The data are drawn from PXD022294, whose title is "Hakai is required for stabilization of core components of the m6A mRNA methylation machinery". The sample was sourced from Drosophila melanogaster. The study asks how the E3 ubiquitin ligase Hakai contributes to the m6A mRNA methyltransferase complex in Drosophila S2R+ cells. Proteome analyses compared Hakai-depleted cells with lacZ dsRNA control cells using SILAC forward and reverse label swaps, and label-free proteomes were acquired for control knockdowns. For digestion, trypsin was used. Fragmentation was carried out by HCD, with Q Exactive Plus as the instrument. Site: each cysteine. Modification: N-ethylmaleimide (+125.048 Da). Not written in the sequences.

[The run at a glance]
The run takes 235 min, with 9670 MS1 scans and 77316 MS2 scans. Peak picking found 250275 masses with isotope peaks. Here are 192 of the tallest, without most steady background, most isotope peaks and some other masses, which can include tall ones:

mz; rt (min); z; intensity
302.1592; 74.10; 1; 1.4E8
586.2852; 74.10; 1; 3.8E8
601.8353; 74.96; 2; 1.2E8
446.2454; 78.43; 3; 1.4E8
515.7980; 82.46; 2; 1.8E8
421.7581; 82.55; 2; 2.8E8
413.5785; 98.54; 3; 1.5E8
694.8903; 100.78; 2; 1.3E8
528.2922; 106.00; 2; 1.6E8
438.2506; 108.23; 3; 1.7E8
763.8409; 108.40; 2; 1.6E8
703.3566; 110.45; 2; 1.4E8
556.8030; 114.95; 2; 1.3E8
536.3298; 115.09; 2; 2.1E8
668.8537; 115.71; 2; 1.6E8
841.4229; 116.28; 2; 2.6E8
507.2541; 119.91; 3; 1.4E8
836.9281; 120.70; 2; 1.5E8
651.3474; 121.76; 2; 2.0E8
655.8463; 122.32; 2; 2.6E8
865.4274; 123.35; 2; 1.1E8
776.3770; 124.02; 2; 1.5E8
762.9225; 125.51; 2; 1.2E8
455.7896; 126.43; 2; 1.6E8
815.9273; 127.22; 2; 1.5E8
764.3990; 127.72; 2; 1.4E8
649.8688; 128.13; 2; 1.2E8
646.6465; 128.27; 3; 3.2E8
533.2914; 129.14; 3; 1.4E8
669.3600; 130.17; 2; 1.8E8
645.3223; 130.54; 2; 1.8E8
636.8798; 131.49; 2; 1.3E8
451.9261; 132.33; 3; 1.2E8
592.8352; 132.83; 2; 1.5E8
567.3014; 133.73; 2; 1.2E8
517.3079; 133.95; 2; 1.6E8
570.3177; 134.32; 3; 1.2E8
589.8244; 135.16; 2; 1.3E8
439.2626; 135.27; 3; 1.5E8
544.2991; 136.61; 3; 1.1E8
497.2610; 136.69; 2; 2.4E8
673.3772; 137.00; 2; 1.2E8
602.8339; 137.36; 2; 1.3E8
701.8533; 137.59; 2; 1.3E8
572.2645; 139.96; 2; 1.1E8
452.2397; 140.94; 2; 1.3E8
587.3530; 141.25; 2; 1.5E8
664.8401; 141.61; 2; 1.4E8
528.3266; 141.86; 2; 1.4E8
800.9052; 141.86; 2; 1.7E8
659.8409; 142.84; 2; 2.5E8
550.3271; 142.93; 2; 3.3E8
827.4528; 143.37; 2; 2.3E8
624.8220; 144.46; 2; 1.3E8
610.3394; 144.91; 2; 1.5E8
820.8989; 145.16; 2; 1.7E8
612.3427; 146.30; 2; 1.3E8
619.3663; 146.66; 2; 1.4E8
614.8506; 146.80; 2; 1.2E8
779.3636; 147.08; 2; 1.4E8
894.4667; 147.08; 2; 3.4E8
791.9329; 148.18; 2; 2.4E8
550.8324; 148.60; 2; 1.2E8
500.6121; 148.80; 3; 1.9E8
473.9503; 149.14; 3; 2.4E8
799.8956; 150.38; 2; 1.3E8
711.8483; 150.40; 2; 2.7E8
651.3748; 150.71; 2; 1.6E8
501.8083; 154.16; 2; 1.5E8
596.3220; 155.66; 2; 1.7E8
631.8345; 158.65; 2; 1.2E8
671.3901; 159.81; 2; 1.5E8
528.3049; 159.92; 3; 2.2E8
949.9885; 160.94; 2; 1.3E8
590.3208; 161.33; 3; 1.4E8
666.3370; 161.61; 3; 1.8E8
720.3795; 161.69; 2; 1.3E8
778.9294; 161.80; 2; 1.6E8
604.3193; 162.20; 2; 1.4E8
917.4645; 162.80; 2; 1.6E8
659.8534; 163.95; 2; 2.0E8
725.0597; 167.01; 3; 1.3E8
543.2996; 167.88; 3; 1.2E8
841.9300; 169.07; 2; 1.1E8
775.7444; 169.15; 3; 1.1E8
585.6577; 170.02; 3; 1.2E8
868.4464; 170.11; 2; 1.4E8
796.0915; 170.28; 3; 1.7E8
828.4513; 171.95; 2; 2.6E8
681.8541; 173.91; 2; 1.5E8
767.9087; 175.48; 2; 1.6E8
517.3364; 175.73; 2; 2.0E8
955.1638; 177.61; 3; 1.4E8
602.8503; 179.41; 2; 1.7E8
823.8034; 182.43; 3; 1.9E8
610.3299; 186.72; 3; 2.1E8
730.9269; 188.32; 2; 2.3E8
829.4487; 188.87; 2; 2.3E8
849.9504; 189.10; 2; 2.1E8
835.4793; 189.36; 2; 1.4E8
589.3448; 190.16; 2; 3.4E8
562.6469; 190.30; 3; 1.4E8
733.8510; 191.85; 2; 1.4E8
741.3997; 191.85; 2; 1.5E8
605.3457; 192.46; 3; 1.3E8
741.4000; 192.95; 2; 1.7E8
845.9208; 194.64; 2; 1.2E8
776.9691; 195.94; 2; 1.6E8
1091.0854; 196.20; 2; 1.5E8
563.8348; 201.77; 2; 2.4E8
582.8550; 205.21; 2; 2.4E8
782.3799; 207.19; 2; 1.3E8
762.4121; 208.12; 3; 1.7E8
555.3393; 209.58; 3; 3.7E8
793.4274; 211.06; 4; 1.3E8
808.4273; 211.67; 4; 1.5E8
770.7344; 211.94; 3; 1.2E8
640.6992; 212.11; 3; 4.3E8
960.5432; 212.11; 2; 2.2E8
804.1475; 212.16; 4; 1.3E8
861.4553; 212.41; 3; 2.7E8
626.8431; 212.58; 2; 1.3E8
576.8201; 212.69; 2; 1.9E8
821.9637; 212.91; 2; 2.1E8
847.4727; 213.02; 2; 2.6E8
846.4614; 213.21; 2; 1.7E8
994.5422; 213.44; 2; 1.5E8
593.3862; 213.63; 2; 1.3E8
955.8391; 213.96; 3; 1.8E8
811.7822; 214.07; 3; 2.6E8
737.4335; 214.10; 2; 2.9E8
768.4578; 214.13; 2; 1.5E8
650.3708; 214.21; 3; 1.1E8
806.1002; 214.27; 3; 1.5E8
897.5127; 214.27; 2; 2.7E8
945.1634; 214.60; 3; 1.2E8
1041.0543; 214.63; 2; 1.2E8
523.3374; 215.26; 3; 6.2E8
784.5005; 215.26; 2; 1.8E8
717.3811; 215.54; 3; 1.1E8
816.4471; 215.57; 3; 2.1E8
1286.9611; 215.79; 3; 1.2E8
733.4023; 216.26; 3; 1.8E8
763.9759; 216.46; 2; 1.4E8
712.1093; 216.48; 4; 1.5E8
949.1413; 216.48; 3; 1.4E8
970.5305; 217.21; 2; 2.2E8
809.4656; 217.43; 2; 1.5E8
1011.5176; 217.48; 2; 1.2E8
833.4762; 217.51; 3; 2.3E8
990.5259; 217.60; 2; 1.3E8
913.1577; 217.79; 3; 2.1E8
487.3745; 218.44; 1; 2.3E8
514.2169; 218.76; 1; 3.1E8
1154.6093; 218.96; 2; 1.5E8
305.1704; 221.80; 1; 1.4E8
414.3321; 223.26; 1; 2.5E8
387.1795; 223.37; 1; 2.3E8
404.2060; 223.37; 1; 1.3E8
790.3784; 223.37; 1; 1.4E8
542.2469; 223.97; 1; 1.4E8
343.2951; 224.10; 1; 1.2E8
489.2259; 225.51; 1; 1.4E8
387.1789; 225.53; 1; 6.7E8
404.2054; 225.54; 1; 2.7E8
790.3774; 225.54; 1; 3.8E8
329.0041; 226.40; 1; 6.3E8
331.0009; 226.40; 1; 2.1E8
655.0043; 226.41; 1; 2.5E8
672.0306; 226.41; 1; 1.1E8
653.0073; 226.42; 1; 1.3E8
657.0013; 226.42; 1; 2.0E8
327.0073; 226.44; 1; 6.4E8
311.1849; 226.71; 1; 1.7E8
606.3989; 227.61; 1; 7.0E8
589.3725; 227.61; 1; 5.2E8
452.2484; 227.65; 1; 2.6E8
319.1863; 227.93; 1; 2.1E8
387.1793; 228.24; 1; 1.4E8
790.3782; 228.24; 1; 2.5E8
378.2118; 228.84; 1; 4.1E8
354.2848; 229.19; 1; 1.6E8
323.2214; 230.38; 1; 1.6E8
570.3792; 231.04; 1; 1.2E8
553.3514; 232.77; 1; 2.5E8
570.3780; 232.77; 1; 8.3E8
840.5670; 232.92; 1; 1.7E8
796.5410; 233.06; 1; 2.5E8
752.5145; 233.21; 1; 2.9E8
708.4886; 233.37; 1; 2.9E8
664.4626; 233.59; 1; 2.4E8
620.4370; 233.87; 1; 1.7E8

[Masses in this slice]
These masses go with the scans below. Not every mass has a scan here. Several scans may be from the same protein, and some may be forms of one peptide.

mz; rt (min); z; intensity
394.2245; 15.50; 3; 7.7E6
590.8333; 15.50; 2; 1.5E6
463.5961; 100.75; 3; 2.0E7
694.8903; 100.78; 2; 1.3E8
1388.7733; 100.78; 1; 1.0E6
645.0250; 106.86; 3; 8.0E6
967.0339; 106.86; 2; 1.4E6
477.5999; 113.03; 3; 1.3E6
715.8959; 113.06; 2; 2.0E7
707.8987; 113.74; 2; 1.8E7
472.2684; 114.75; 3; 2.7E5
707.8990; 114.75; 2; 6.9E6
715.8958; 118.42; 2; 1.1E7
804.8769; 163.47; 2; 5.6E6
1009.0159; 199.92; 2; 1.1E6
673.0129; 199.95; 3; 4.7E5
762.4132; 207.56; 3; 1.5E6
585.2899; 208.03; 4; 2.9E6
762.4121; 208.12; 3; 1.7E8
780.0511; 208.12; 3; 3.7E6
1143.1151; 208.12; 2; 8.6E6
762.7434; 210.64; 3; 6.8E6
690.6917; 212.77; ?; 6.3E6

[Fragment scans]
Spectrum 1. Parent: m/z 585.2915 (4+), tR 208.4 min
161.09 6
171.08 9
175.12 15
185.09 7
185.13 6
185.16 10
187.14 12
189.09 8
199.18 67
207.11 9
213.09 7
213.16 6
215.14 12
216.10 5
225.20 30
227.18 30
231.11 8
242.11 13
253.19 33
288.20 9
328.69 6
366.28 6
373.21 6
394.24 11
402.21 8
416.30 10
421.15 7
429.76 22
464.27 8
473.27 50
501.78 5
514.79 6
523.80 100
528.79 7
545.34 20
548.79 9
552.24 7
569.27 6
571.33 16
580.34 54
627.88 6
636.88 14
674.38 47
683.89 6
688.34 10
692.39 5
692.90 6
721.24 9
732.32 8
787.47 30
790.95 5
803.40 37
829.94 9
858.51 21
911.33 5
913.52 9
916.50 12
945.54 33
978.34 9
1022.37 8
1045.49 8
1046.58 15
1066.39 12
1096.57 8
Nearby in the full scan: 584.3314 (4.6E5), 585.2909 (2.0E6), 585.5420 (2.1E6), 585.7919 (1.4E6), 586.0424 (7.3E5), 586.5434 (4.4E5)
Leading candidate: LLPDTTDEQLLTSALEEKLR + an iron(III) ion in place of three protons (+52.911 Da) (site open) - 0.90
Protein: 205 kDa microtubule-associated protein (Map205, P23226)
Fragment assignments: 175.12 is y1 | 288.20 is y2 | 416.30 is y3 | 545.34 is y4 | 674.38 is y5 | 787.47 is y6 | 394.24 is y6^2 | 858.51 is y7 | 429.76 is y7^2 | 945.54 is y8 | 473.27 is y8^2 | 1046.58 is y9 | 523.80 is y9^2 | 580.34 is y10^2 | 636.88 is y11^2 | 227.18 is b2 | 1066.39 is b9 | 328.69 is y5-H2O^2 | 464.27 is y8-H2O^2 | 514.79 is y9-H2O^2 | 571.33 is y10-H2O^2 | 627.88 is y11-H2O^2 | 692.39 is y12-NH3^2 | 199.18 is a2 | 161.09 is int(TS-CO) | 171.08 is int(TS-H2O) | 185.13 is int(AL) | 187.14 is int(LT-CO) | 189.09 is int(TS) | 215.14 is int(LT) | 373.21 is int(LTSA) | 692.90 is y12-NH3^2 13C

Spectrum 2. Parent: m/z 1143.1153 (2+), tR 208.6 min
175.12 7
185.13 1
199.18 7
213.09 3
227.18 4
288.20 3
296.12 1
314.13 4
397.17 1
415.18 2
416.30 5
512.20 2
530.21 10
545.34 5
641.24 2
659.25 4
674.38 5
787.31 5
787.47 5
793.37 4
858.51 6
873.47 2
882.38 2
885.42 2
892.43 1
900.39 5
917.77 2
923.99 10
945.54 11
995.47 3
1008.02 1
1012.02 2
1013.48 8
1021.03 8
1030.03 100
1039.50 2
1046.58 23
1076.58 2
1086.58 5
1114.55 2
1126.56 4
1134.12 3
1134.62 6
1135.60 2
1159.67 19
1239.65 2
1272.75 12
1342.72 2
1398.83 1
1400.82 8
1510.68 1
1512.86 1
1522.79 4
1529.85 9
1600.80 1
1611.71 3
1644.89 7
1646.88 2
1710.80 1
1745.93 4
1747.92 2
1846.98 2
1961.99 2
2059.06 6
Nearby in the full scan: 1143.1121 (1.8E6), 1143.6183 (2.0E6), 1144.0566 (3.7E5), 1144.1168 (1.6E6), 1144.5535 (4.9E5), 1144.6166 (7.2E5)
Compared with scan 1, the neutral mass is about 52.92 Da lighter. Recurring here: scan 1's y2, y3, y4, y5, y6, y7, y8 and y9. Moved by the same mass: scan 1's b9 to 1013.48.
Leading candidate: LLPDTTDEQLLTSALEEKLR - 0.99
Protein: 205 kDa microtubule-associated protein (Map205, P23226)
Fragment assignments: 175.12 is y1 | 288.20 is y2 | 416.30 is y3 | 545.34 is y4 | 674.38 is y5 | 787.47 is y6 | 858.51 is y7 | 945.54 is y8 | 1046.58 is y9 | 1159.67 is y10 | 1272.75 is y11 | 1400.82 is y12 | 1529.85 is y13 | 1644.89 is y14 | 1745.93 is y15 | 873.47 is y15^2 | 1846.98 is y16 | 923.99 is y16^2 | 1961.99 is y17 | 2059.06 is y18 | 1030.03 is y18^2 | 1086.58 is y19^2 | 227.18 is b2 | 885.42 is b8 | 1013.48 is b9 | 1126.56 is b10 | 1239.65 is b11 | 1021.03 is y18-H2O^2 | 995.47 is b9-H2O | 199.18 is a2 | 1134.12 is p-H2O^2 | 185.13 is int(AL) | 213.09 is int(PD) | 296.12 is int(PDT-H2O) | 314.13 is int(PDT) | 415.18 is int(PDTT) | 530.21 is int(PDTTD) | 659.25 is int(PDTTDE) | 1134.62 is p-H2O^2 13C

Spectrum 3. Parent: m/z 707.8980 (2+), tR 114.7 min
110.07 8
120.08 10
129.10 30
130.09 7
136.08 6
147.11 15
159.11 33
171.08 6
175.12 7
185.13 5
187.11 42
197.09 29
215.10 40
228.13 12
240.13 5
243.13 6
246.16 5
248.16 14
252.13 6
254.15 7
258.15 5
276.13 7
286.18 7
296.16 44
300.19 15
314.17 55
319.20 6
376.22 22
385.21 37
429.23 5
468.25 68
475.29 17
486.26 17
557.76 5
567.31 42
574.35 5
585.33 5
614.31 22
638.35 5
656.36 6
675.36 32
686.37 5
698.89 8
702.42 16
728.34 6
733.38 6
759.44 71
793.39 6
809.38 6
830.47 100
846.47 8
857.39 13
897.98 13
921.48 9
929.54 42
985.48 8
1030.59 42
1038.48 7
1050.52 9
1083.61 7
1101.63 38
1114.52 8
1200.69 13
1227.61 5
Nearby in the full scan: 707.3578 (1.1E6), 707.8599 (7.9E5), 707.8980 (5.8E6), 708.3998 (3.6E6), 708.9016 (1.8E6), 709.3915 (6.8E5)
Leading candidate: [+26.0157]-TSVATVAGGAVVGATK - 0.85; alternatively other - 0.15
Protein: 205 kDa microtubule-associated protein (Map205, P23226)
Fragment assignments: 147.11 is y1 | 248.16 is y2 | 319.20 is y3 | 376.22 is y4 | 475.29 is y5 | 574.35 is y6 | 702.42 is y8 | 759.44 is y9 | 830.47 is y10 | 929.54 is y11 | 1030.59 is y12 | 1101.63 is y13 | 1200.69 is y14 | 215.10 is b2 | 314.17 is b3 | 385.21 is b4 | 486.26 is b5 | 585.33 is b6 | 656.36 is b7 | 129.10 is y1-H2O | 130.09 is y1-NH3 | 1083.61 is y13-H2O | 197.09 is b2-H2O | 296.16 is b3-H2O | 468.25 is b5-H2O | 567.31 is b6-H2O | 638.35 is b7-H2O | 187.11 is a2 | 286.18 is a3 | 698.89 is p-H2O^2 | 228.13 is int(VAG) | 240.13 is int(SVA-H2O) | 258.15 is int(SVA)

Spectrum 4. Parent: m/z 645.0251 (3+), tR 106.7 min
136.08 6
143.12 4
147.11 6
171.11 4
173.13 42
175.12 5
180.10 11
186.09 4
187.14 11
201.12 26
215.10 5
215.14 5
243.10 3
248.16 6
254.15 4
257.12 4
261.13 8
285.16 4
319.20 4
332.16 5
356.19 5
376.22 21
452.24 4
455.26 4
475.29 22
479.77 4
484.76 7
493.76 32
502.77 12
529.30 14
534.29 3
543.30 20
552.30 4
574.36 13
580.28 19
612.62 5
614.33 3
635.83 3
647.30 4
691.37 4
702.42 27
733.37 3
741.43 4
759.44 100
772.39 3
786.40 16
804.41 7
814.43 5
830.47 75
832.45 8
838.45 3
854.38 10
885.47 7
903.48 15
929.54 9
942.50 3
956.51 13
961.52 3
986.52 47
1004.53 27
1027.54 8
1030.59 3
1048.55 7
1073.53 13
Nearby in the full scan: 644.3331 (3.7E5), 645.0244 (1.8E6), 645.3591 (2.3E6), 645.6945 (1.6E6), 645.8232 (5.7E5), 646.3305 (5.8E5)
Relative to scan 3, this peptide measures about 518.27 Da heavier. Recurring here: that scan's y4, y5, y6, y8, y9, y10, y11 and y12. Moved by the same mass: that scan's b2 to 733.37 (b7 here), b3 to 832.45 (b8 here), b4 to 903.48 (b9 here), b5 to 1004.53 (b10 here).
Leading candidate: SLSEKTSVATVAGGAVVGATK - 0.99
Protein: 205 kDa microtubule-associated protein (Map205, P23226)
Fragment assignments: 147.11 is y1 | 248.16 is y2 | 319.20 is y3 | 376.22 is y4 | 475.29 is y5 | 574.36 is y6 | 702.42 is y8 | 759.44 is y9 | 830.47 is y10 | 929.54 is y11 | 1030.59 is y12 | 201.12 is b2 | 733.37 is b7 | 832.45 is b8 | 903.48 is b9 | 452.24 is b9^2 | 1004.53 is b10 | 502.77 is b10^2 | 552.30 is b11^2 | 180.10 is y4-NH3^2 | 741.43 is y9-H2O | 814.43 is b8-H2O | 885.47 is b9-H2O | 986.52 is b10-H2O | 493.76 is b10-H2O^2 | 543.30 is b11-H2O^2 | 635.83 is b14-H2O^2 | 173.13 is a2 | 143.12 is int(VA-CO) | 171.11 is int(VA) | 186.09 is int(AGG) | 257.12 is int(AGGA) | 285.16 is int(VAGG)

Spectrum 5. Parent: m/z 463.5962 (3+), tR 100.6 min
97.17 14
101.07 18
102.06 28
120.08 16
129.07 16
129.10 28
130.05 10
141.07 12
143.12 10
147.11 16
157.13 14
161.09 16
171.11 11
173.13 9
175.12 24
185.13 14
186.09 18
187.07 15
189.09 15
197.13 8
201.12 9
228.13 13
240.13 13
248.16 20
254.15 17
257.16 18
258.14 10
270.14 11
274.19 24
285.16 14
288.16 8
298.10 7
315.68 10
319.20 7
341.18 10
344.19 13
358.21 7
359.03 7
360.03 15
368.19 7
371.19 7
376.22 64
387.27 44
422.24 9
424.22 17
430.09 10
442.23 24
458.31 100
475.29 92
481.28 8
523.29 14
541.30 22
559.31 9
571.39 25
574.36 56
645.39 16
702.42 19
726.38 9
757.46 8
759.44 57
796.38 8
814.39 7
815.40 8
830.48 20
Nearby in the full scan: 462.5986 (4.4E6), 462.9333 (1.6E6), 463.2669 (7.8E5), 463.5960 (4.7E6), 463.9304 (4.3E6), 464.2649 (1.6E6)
Against scan 3, this peptide measures about 26.01 Da lighter. Shared peaks include that scan's y2, y3, y4, y5, y6, y8, y9 and y10. Shifted by that mass: scan 3's b2 to 189.09, b3 to 288.16, b6 to 559.31.
Leading candidate: TSVATVAGGAVVGATK - 0.99
Protein: 205 kDa microtubule-associated protein (Map205, P23226)
Fragment assignments: 147.11 is y1 | 248.16 is y2 | 319.20 is y3 | 376.22 is y4 | 475.29 is y5 | 574.36 is y6 | 645.39 is y7 | 702.42 is y8 | 759.44 is y9 | 830.48 is y10 | 189.09 is b2 | 288.16 is b3 | 559.31 is b6 | 129.10 is y1-H2O | 358.21 is y4-H2O | 270.14 is b3-H2O | 341.18 is b4-H2O | 442.23 is b5-H2O | 541.30 is b6-H2O | 726.38 is b9-H2O | 161.09 is a2 | 101.07 is int(AG-CO) | 129.07 is int(AG) | 143.12 is int(VA-CO) | 171.11 is int(VA) | 173.13 is int(TV-CO) | 186.09 is int(AGG) | 201.12 is int(TV) | 228.13 is int(VAG) | 285.16 is int(VAGG)
Probable co-eluting peptide: EKQLEGEIAIVR, 3+, precursor 462.26. Ions: 175.12 is y1 | 258.14 is b2 | 274.19 is y2 | 387.27 is y3 | 458.31 is y4 | 571.39 is y5 | 757.46 is y7 | 814.39 is b7

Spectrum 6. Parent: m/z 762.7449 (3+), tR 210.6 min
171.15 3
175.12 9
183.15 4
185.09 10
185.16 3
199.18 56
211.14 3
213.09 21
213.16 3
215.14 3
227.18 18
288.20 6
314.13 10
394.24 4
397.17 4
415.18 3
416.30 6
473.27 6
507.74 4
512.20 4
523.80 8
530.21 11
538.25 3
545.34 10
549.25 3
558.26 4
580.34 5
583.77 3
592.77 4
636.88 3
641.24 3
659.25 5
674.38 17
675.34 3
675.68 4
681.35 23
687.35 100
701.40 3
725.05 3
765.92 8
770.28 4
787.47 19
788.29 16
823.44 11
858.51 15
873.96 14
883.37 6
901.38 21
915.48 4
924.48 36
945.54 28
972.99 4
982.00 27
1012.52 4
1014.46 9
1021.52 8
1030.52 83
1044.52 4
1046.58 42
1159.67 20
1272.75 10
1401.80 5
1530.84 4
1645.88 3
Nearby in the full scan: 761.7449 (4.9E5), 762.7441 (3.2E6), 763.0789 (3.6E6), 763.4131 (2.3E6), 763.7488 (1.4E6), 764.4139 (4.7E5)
Against scan 2, the neutral mass is about 1.00 Da heavier. Recurring here: scan 2's y4, y5, y6, y7, y8, y9, y10 and y11. Moved by the same mass, divided by the ion's charge: that scan's b9 to 1014.46, y12 to 1401.80, y13 to 1530.84, y14 to 1645.88, y15^2 to 873.96.
Leading candidate: LLPDTTDEQ[+0.9840]LLTSALEEKLR - 0.90
Protein: 205 kDa microtubule-associated protein (Map205, P23226)
Fragment assignments: 175.12 is y1 | 288.20 is y2 | 416.30 is y3 | 545.34 is y4 | 674.38 is y5 | 787.47 is y6 | 394.24 is y6^2 | 858.51 is y7 | 945.54 is y8 | 473.27 is y8^2 | 1046.58 is y9 | 523.80 is y9^2 | 1159.67 is y10 | 580.34 is y10^2 | 1272.75 is y11 | 636.88 is y11^2 | 1401.80 is y12 | 701.40 is y12^2 | 1530.84 is y13 | 765.92 is y13^2 | 1645.88 is y14 | 823.44 is y14^2 | 873.96 is y15^2 | 924.48 is y16^2 | 982.00 is y17^2 | 1030.52 is y18^2 | 687.35 is y18^3 | 725.05 is y19^3 | 227.18 is b2 | 1014.46 is b9 | 915.48 is y16-H2O^2 | 972.99 is y17-H2O^2 | 1021.52 is y18-H2O^2 | 199.18 is a2 | 183.15 is int(LP-CO) | 185.09 is int(PD-CO) | 211.14 is int(LP) | 213.09 is int(PD) | 215.14 is int(LT) | 314.13 is int(PDT) | 415.18 is int(PDTT) | 530.21 is int(PDTTD) | 659.25 is int(PDTTDE)

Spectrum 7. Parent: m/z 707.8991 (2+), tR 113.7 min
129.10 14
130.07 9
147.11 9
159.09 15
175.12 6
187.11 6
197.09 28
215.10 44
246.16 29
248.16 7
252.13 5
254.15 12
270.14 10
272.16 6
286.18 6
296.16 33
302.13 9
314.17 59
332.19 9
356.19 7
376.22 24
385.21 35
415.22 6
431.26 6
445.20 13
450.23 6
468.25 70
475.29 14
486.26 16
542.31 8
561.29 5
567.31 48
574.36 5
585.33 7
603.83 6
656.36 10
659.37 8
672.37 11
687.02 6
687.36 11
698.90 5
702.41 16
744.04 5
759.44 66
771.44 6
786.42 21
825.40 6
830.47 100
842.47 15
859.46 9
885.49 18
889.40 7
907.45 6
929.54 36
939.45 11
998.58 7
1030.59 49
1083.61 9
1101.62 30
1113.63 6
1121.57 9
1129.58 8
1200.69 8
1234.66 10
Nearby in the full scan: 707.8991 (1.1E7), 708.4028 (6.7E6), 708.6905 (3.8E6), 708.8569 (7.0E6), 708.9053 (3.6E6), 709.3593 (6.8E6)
Same precursor as scan 3. The peaks in common include that scan's y6, y8, y9, y10, y11, y12, y13 and y14.
Leading candidate: [+26.0157]-TSVATVAGGAVVGATK - 0.85; alternatively other - 0.15
Protein: 205 kDa microtubule-associated protein (Map205, P23226)
Fragment assignments: 147.11 is y1 | 248.16 is y2 | 376.22 is y4 | 475.29 is y5 | 574.36 is y6 | 702.41 is y8 | 759.44 is y9 | 830.47 is y10 | 929.54 is y11 | 1030.59 is y12 | 1101.62 is y13 | 1200.69 is y14 | 215.10 is b2 | 314.17 is b3 | 385.21 is b4 | 486.26 is b5 | 585.33 is b6 | 656.36 is b7 | 129.10 is y1-H2O | 1083.61 is y13-H2O | 542.31 is y13-H2O^2 | 197.09 is b2-H2O | 296.16 is b3-H2O | 468.25 is b5-H2O | 567.31 is b6-H2O | 187.11 is a2 | 286.18 is a3 | 698.90 is p-H2O^2 | 254.15 is int(VAT-H2O) | 272.16 is int(VAT)

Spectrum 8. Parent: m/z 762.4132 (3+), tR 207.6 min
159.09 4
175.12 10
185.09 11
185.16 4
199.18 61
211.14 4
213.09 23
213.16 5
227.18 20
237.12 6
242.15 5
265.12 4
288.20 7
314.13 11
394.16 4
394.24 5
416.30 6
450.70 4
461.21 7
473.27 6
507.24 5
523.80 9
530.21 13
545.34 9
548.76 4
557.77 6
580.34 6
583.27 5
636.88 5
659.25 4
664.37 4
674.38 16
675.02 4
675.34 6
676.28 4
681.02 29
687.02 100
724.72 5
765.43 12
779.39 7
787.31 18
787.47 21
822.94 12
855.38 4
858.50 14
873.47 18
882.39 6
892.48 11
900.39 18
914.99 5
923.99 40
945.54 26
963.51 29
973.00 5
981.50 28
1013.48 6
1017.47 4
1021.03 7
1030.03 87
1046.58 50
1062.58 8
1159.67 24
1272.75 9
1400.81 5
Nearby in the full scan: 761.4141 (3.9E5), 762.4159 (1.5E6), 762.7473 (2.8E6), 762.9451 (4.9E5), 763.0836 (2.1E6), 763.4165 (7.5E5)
Same neutral mass as scan 2, at another charge. Shared peaks include scan 2's y8, y9, y10, y11, y12, y15^2, y16^2 and y18^2.
Leading candidate: LLPDTTDEQLLTSALEEKLR - 0.99
Protein: 205 kDa microtubule-associated protein (Map205, P23226)
Fragment assignments: 175.12 is y1 | 288.20 is y2 | 416.30 is y3 | 545.34 is y4 | 674.38 is y5 | 787.47 is y6 | 394.24 is y6^2 | 858.50 is y7 | 945.54 is y8 | 473.27 is y8^2 | 1046.58 is y9 | 523.80 is y9^2 | 1159.67 is y10 | 580.34 is y10^2 | 1272.75 is y11 | 636.88 is y11^2 | 1400.81 is y12 | 765.43 is y13^2 | 822.94 is y14^2 | 873.47 is y15^2 | 923.99 is y16^2 | 981.50 is y17^2 | 1030.03 is y18^2 | 687.02 is y18^3 | 724.72 is y19^3 | 227.18 is b2 | 1013.48 is b9 | 914.99 is y16-H2O^2 | 973.00 is y17-NH3^2 | 1021.03 is y18-H2O^2 | 199.18 is a2 | 185.09 is int(PD-CO) | 211.14 is int(LP) | 213.09 is int(PD) | 242.15 is int(QL) | 314.13 is int(PDT) | 530.21 is int(PDTTD) | 659.25 is int(PDTTDE)

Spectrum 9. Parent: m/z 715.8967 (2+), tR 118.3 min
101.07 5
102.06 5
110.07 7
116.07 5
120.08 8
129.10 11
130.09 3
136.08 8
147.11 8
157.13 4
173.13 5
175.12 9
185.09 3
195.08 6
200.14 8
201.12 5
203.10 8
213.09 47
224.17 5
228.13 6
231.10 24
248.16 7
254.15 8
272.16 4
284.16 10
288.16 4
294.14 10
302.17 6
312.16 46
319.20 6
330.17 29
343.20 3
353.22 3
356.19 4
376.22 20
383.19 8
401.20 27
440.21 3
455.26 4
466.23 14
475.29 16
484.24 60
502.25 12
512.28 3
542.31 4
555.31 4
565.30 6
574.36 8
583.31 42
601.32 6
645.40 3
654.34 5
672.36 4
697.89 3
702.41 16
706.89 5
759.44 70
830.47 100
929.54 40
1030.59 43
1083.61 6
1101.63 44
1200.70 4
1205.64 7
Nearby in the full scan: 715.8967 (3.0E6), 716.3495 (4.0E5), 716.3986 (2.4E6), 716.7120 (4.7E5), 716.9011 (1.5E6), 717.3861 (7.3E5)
Relative to scan 5, this peptide measures about 42.01 Da heavier. The peaks in common include scan 5's y3, y4, y5, y6, y7, y8, y9 and y10. Shifted by that mass: that scan's b2 to 231.10, b3 to 330.17, b6 to 601.32.
Leading candidate: [+42.0106]-TSVATVAGGAVVGATK - 0.80; alternatively other - 0.20
Protein: 205 kDa microtubule-associated protein (Map205, P23226), if the peptide is right
Fragment assignments: 147.11 is y1 | 248.16 is y2 | 319.20 is y3 | 376.22 is y4 | 475.29 is y5 | 574.36 is y6 | 645.40 is y7 | 702.41 is y8 | 759.44 is y9 | 830.47 is y10 | 929.54 is y11 | 1030.59 is y12 | 1101.63 is y13 | 1200.70 is y14 | 231.10 is b2 | 330.17 is b3 | 401.20 is b4 | 502.25 is b5 | 601.32 is b6 | 672.36 is b7 | 129.10 is y1-H2O | 130.09 is y1-NH3 | 343.20 is y8-NH3^2 | 1083.61 is y13-H2O | 542.31 is y13-H2O^2 | 213.09 is b2-H2O | 312.16 is b3-H2O | 383.19 is b4-H2O | 484.24 is b5-H2O | 583.31 is b6-H2O | 654.34 is b7-H2O | 116.07 is a1 | 203.10 is a2 | 302.17 is a3 | 706.89 is p-H2O^2 | 173.13 is int(TV-CO) | 201.12 is int(TV) | 228.13 is int(VAG) | 254.15 is int(VAT-H2O) | 272.16 is int(VAT)

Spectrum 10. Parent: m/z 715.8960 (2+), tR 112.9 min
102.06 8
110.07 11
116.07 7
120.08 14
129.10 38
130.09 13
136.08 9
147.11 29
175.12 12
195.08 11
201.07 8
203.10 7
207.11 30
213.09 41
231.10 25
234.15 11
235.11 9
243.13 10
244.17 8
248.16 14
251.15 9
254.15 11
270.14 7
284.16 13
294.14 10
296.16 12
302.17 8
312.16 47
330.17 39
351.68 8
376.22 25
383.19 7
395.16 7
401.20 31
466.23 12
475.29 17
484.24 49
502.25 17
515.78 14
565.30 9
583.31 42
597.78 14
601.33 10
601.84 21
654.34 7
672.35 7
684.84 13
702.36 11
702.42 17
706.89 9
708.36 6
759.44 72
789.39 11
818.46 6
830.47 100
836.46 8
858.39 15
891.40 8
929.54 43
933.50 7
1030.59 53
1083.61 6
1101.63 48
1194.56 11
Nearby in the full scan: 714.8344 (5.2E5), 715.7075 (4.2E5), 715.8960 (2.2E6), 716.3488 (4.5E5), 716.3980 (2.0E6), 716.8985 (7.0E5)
Relative to scan 5, the neutral mass is about 42.01 Da heavier. The peaks in common include scan 5's y1, y2, y4, y5, y8, y9 and y10. Moved by the same mass: scan 5's b2 to 231.10, b3 to 330.17.
Leading candidate: [+42.0106]-TSVATVAGGAVVGATK - 0.85; alternatively other - 0.15
Protein: 205 kDa microtubule-associated protein (Map205, P23226)
Fragment assignments: 147.11 is y1 | 248.16 is y2 | 376.22 is y4 | 475.29 is y5 | 702.42 is y8 | 759.44 is y9 | 830.47 is y10 | 929.54 is y11 | 1030.59 is y12 | 1101.63 is y13 | 231.10 is b2 | 330.17 is b3 | 401.20 is b4 | 502.25 is b5 | 672.35 is b7 | 129.10 is y1-H2O | 130.09 is y1-NH3 | 1083.61 is y13-H2O | 213.09 is b2-H2O | 312.16 is b3-H2O | 383.19 is b4-H2O | 484.24 is b5-H2O | 583.31 is b6-H2O | 654.34 is b7-H2O | 116.07 is a1 | 203.10 is a2 | 302.17 is a3 | 706.89 is p-H2O^2

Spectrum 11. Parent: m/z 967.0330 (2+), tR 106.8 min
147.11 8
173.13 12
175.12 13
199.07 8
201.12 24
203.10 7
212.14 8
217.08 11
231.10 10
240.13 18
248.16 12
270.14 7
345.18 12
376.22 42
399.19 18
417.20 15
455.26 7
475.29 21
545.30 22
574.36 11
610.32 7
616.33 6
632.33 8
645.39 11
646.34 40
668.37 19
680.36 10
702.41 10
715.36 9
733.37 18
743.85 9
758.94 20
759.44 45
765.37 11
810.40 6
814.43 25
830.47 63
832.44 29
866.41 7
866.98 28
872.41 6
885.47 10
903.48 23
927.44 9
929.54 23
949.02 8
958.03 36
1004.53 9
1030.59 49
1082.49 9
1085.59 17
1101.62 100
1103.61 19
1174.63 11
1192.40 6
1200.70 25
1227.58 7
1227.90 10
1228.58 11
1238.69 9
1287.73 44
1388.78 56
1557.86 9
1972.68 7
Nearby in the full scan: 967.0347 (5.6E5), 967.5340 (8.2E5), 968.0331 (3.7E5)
The same neutral mass as scan 4, at another charge and at about the same time. Shared peaks include that scan's y4, y5, y6, y8, y9, y10, y11 and y12.
Leading candidate: SLSEKTSVATVAGGAVVGATK - 0.99
Protein: 205 kDa microtubule-associated protein (Map205, P23226)
Fragment assignments: 147.11 is y1 | 248.16 is y2 | 376.22 is y4 | 475.29 is y5 | 574.36 is y6 | 645.39 is y7 | 702.41 is y8 | 759.44 is y9 | 830.47 is y10 | 929.54 is y11 | 1030.59 is y12 | 1101.62 is y13 | 1200.70 is y14 | 1287.73 is y15 | 1388.78 is y16 | 758.94 is y17^2 | 866.98 is y19^2 | 201.12 is b2 | 417.20 is b4 | 545.30 is b5 | 646.34 is b6 | 733.37 is b7 | 832.44 is b8 | 903.48 is b9 | 1004.53 is b10 | 1174.63 is b12 | 616.33 is b13^2 | 680.36 is b15^2 | 1557.86 is b17 | 270.14 is b3-H2O | 399.19 is b4-H2O | 715.36 is b7-H2O | 814.43 is b8-H2O | 885.47 is b9-H2O | 1085.59 is b11-H2O | 173.13 is a2 | 958.03 is p-H2O^2 | 199.07 is int(SE-H2O) | 217.08 is int(SE) | 345.18 is int(SEK)

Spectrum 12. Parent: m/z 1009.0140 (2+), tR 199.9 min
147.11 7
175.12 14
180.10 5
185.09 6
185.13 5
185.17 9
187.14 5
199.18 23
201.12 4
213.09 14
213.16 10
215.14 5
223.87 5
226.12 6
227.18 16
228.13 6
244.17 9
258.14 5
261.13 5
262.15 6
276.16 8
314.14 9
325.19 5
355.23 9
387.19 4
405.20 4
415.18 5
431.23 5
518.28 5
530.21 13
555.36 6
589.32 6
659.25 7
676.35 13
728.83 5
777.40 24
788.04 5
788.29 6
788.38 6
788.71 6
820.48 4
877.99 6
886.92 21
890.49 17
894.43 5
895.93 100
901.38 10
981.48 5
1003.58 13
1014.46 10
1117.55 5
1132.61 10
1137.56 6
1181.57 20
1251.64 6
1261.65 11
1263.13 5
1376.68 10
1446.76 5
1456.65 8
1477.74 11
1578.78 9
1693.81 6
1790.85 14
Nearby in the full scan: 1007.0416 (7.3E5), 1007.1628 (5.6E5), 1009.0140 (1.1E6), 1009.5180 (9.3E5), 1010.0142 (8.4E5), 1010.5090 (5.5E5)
Relative to scan 6, the neutral mass is about 269.20 Da lighter. The peaks in common include that scan's b2 and b9. Shifted by that mass: that scan's y7 to 589.32 (y5 here), y8 to 676.35 (y6 here), y9 to 777.40 (y7 here), y10 to 890.49 (y8 here), y11 to 1003.58 (y9 here).
Leading candidate: LLPDTTDEQ[+0.9840]LLTSALEEK - 0.99
Protein: 205 kDa microtubule-associated protein (Map205, P23226)
Fragment assignments: 147.11 is y1 | 276.16 is y2 | 405.20 is y3 | 518.28 is y4 | 589.32 is y5 | 676.35 is y6 | 777.40 is y7 | 890.49 is y8 | 1003.58 is y9 | 1132.61 is y10 | 1261.65 is y11 | 1376.68 is y12 | 1477.74 is y13 | 1578.78 is y14 | 1693.81 is y15 | 1790.85 is y16 | 895.93 is y16^2 | 227.18 is b2 | 1014.46 is b9 | 258.14 is y2-H2O | 387.19 is y3-H2O | 886.92 is y16-H2O^2 | 199.18 is a2 | 185.09 is int(PD-CO) | 185.13 is int(AL) | 187.14 is int(LT-CO) | 213.09 is int(PD) | 215.14 is int(LT) | 314.14 is int(PDT) | 415.18 is int(PDTT) | 530.21 is int(PDTTD) | 659.25 is int(PDTTDE)

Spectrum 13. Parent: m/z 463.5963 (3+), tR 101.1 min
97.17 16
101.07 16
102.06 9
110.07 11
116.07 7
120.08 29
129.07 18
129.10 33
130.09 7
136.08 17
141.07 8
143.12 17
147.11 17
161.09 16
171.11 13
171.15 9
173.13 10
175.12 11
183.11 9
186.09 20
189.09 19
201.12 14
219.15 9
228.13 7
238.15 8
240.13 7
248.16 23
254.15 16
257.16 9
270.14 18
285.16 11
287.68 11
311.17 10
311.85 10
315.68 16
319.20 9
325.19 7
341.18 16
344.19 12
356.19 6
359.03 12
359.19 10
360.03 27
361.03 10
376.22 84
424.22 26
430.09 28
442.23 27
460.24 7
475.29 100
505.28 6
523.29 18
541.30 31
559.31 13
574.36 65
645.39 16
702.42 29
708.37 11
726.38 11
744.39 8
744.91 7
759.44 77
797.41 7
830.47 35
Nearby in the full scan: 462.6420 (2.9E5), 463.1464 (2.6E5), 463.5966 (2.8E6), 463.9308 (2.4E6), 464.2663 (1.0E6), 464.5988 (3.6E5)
The same precursor as scan 5 and at about the same time. Shared peaks include scan 5's y3, y4, y5, y6, y7, y8, y9 and y10.
Leading candidate: TSVATVAGGAVVGATK - 0.99
Protein: 205 kDa microtubule-associated protein (Map205, P23226)
Fragment assignments: 147.11 is y1 | 248.16 is y2 | 319.20 is y3 | 376.22 is y4 | 475.29 is y5 | 238.15 is y5^2 | 574.36 is y6 | 287.68 is y6^2 | 645.39 is y7 | 702.42 is y8 | 759.44 is y9 | 830.47 is y10 | 189.09 is b2 | 359.19 is b4 | 460.24 is b5 | 559.31 is b6 | 744.39 is b9 | 129.10 is y1-H2O | 130.09 is y1-NH3 | 116.07 is y2-NH3^2 | 270.14 is b3-H2O | 341.18 is b4-H2O | 442.23 is b5-H2O | 541.30 is b6-H2O | 726.38 is b9-H2O | 797.41 is b10-H2O | 161.09 is a2 | 101.07 is int(AG-CO) | 129.07 is int(AG) | 143.12 is int(VA-CO) | 171.11 is int(VA) | 173.13 is int(TV-CO) | 183.11 is int(TV-H2O) | 186.09 is int(AGG) | 201.12 is int(TV) | 228.13 is int(VAG) | 285.16 is int(VAGG)

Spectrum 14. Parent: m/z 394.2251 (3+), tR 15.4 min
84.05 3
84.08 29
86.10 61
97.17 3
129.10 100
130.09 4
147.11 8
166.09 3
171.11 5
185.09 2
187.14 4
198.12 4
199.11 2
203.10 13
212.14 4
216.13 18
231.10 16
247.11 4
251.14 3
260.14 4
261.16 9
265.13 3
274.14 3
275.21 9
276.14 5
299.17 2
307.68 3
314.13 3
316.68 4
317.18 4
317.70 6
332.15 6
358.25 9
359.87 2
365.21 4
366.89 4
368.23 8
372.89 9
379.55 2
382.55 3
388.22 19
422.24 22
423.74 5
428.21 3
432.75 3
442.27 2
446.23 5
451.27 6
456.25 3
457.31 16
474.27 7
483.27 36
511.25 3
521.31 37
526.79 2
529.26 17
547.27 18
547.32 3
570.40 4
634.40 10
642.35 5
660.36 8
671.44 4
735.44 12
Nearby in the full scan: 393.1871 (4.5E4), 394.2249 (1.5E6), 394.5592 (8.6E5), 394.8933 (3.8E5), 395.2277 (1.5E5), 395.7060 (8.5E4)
Leading candidate: SKTETLVM[+15.9949]KK - 0.99
Protein: 205 kDa microtubule-associated protein (Map205, P23226)
Fragment assignments: 147.11 is y1 | 275.21 is y2 | 422.24 is y3 | 521.31 is y4 | 261.16 is y4^2 | 634.40 is y5 | 317.70 is y5^2 | 735.44 is y6 | 368.23 is y6^2 | 432.75 is y7^2 | 483.27 is y8^2 | 547.32 is y9^2 | 365.21 is y9^3 | 216.13 is b2 | 317.18 is b3 | 446.23 is b4 | 547.27 is b5 | 274.14 is b5^2 | 660.36 is b6 | 129.10 is y1-H2O | 130.09 is y1-NH3 | 358.25 is y3-CH4SO | 457.31 is y4-CH4SO | 570.40 is y5-CH4SO | 671.44 is y6-CH4SO | 423.74 is y7-H2O^2 | 451.27 is y8-CH4SO^2 | 474.27 is y8-H2O^2 | 198.12 is b2-H2O | 199.11 is b2-NH3 | 299.17 is b3-H2O | 428.21 is b4-H2O | 529.26 is b5-H2O | 265.13 is b5-H2O^2 | 642.35 is b6-H2O | 372.89 is p-CH4SO^3 | 388.22 is p-H2O^3 | 203.10 is int(TE-CO) | 231.10 is int(TE) | 247.11 is int(VM[+15.9949]) | 276.14 is int(M[+15.9949]K) | 314.13 is int(TET-H2O) | 332.15 is int(TET) | 84.05 is imm E-H2O | 84.08 is imm K-NH3 | 86.10 is imm L/I

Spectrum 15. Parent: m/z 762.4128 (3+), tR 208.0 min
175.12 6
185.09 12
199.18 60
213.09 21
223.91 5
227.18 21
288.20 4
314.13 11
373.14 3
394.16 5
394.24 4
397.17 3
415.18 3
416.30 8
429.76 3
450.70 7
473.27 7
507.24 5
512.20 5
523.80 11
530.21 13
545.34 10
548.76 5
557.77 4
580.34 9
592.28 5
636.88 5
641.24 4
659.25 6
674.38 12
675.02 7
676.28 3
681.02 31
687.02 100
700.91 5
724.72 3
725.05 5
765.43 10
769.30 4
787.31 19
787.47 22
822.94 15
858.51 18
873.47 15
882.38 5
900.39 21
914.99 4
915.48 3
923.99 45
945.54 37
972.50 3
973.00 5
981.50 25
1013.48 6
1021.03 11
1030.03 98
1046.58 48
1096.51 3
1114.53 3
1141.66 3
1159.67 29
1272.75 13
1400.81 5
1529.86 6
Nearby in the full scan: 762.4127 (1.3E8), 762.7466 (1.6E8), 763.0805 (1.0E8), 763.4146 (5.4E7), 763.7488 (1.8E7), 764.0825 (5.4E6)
Same neutral mass as scan 2, at another charge. Recurring here: that scan's y9, y10, y11, y12, y13, y15^2, y16^2 and y18^2.
Leading candidate: LLPDTTDEQLLTSALEEKLR - 0.99
Protein: 205 kDa microtubule-associated protein (Map205, P23226)
Fragment assignments: 175.12 is y1 | 288.20 is y2 | 416.30 is y3 | 545.34 is y4 | 674.38 is y5 | 787.47 is y6 | 394.24 is y6^2 | 858.51 is y7 | 429.76 is y7^2 | 945.54 is y8 | 473.27 is y8^2 | 1046.58 is y9 | 523.80 is y9^2 | 1159.67 is y10 | 580.34 is y10^2 | 1272.75 is y11 | 636.88 is y11^2 | 1400.81 is y12 | 700.91 is y12^2 | 1529.86 is y13 | 765.43 is y13^2 | 822.94 is y14^2 | 873.47 is y15^2 | 923.99 is y16^2 | 981.50 is y17^2 | 1030.03 is y18^2 | 687.02 is y18^3 | 724.72 is y19^3 | 227.18 is b2 | 1013.48 is b9 | 1141.66 is y10-H2O | 914.99 is y16-H2O^2 | 915.48 is y16-NH3^2 | 972.50 is y17-H2O^2 | 973.00 is y17-NH3^2 | 1021.03 is y18-H2O^2 | 199.18 is a2 | 185.09 is int(PD-CO) | 213.09 is int(PD) | 314.13 is int(PDT) | 373.14 is int(DEQ) | 415.18 is int(PDTT) | 530.21 is int(PDTTD) | 659.25 is int(PDTTDE) | 725.05 is y19^3 13C

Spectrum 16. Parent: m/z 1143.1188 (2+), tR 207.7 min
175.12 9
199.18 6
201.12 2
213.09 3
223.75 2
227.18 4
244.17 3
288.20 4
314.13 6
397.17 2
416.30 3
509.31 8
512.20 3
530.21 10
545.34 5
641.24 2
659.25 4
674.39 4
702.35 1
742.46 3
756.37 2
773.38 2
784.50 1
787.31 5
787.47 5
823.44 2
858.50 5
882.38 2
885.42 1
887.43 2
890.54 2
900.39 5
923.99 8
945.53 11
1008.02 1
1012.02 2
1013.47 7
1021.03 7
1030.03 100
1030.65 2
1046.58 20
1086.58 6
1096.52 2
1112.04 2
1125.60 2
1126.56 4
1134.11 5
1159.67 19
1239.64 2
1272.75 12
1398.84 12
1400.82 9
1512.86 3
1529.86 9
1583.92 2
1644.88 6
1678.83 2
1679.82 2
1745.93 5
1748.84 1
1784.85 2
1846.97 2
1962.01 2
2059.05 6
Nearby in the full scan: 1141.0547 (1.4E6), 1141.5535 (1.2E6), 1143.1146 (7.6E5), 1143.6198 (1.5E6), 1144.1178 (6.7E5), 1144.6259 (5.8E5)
Same neutral mass as scan 8, in a different charge state and at about the same time. Recurring here: scan 8's y7, y8, y9, y10, y11, y12, y16^2 and y18^2.
Leading candidate: LLPDTTDEQLLTSALEEKLR - 0.99
Protein: 205 kDa microtubule-associated protein (Map205, P23226)
Fragment assignments: 175.12 is y1 | 288.20 is y2 | 416.30 is y3 | 545.34 is y4 | 674.39 is y5 | 787.47 is y6 | 858.50 is y7 | 945.53 is y8 | 1046.58 is y9 | 1159.67 is y10 | 1272.75 is y11 | 1400.82 is y12 | 1529.86 is y13 | 1644.88 is y14 | 1745.93 is y15 | 1846.97 is y16 | 923.99 is y16^2 | 1962.01 is y17 | 2059.05 is y18 | 1030.03 is y18^2 | 1086.58 is y19^2 | 227.18 is b2 | 756.37 is b7 | 885.42 is b8 | 1013.47 is b9 | 1126.56 is b10 | 1239.64 is b11 | 1021.03 is y18-H2O^2 | 199.18 is a2 | 1134.11 is p-H2O^2 | 213.09 is int(PD) | 314.13 is int(PDT) | 530.21 is int(PDTTD) | 659.25 is int(PDTTDE)

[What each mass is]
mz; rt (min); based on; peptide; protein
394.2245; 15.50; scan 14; SKTETLVM[+15.9949]KK; Map205
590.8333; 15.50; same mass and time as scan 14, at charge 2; SKTETLVM[+15.9949]KK; Map205
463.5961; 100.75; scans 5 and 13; TSVATVAGGAVVGATK; Map205
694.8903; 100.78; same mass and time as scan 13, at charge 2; TSVATVAGGAVVGATK; Map205
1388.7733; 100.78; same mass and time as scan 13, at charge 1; TSVATVAGGAVVGATK; Map205
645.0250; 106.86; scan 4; SLSEKTSVATVAGGAVVGATK; Map205
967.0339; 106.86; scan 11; SLSEKTSVATVAGGAVVGATK; Map205
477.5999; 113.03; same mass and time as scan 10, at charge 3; [+42.0106]-TSVATVAGGAVVGATK; Map205
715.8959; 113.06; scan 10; [+42.0106]-TSVATVAGGAVVGATK; Map205
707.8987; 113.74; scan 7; [+26.0157]-TSVATVAGGAVVGATK; Map205
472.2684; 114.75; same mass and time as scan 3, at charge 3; [+26.0157]-TSVATVAGGAVVGATK; Map205
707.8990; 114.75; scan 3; [+26.0157]-TSVATVAGGAVVGATK; Map205
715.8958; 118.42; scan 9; [+42.0106]-TSVATVAGGAVVGATK (uncertain); Map205, if the peptide is right
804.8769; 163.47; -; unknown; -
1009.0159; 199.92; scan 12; LLPDTTDEQ[+0.9840]LLTSALEEK; Map205
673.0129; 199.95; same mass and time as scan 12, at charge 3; LLPDTTDEQ[+0.9840]LLTSALEEK; Map205
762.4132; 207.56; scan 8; LLPDTTDEQLLTSALEEKLR; Map205
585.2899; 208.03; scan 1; LLPDTTDEQLLTSALEEKLR plus an iron(III) ion in place of three protons (+52.911 Da), site not determined; Map205
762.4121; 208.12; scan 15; LLPDTTDEQLLTSALEEKLR; Map205
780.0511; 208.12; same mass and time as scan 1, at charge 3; LLPDTTDEQLLTSALEEKLR and an iron(III) ion in place of three protons (+52.911 Da), position not fixed by the fragments; Map205
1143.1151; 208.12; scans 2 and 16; LLPDTTDEQLLTSALEEKLR; Map205
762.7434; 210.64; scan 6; LLPDTTDEQ[+0.9840]LLTSALEEKLR; Map205
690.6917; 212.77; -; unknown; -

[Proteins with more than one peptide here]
- Scans 1, 2, 3, 4, 5, 6, 7, 8, 10, 11, 12, 13, 14, 15 and 16: 5 peptides of 205 kDa microtubule-associated protein (Map205, P23226). These scans cover residues 716-735, 781-801 and 817-826 of its 1185 residues. Scan 9 may belong here too.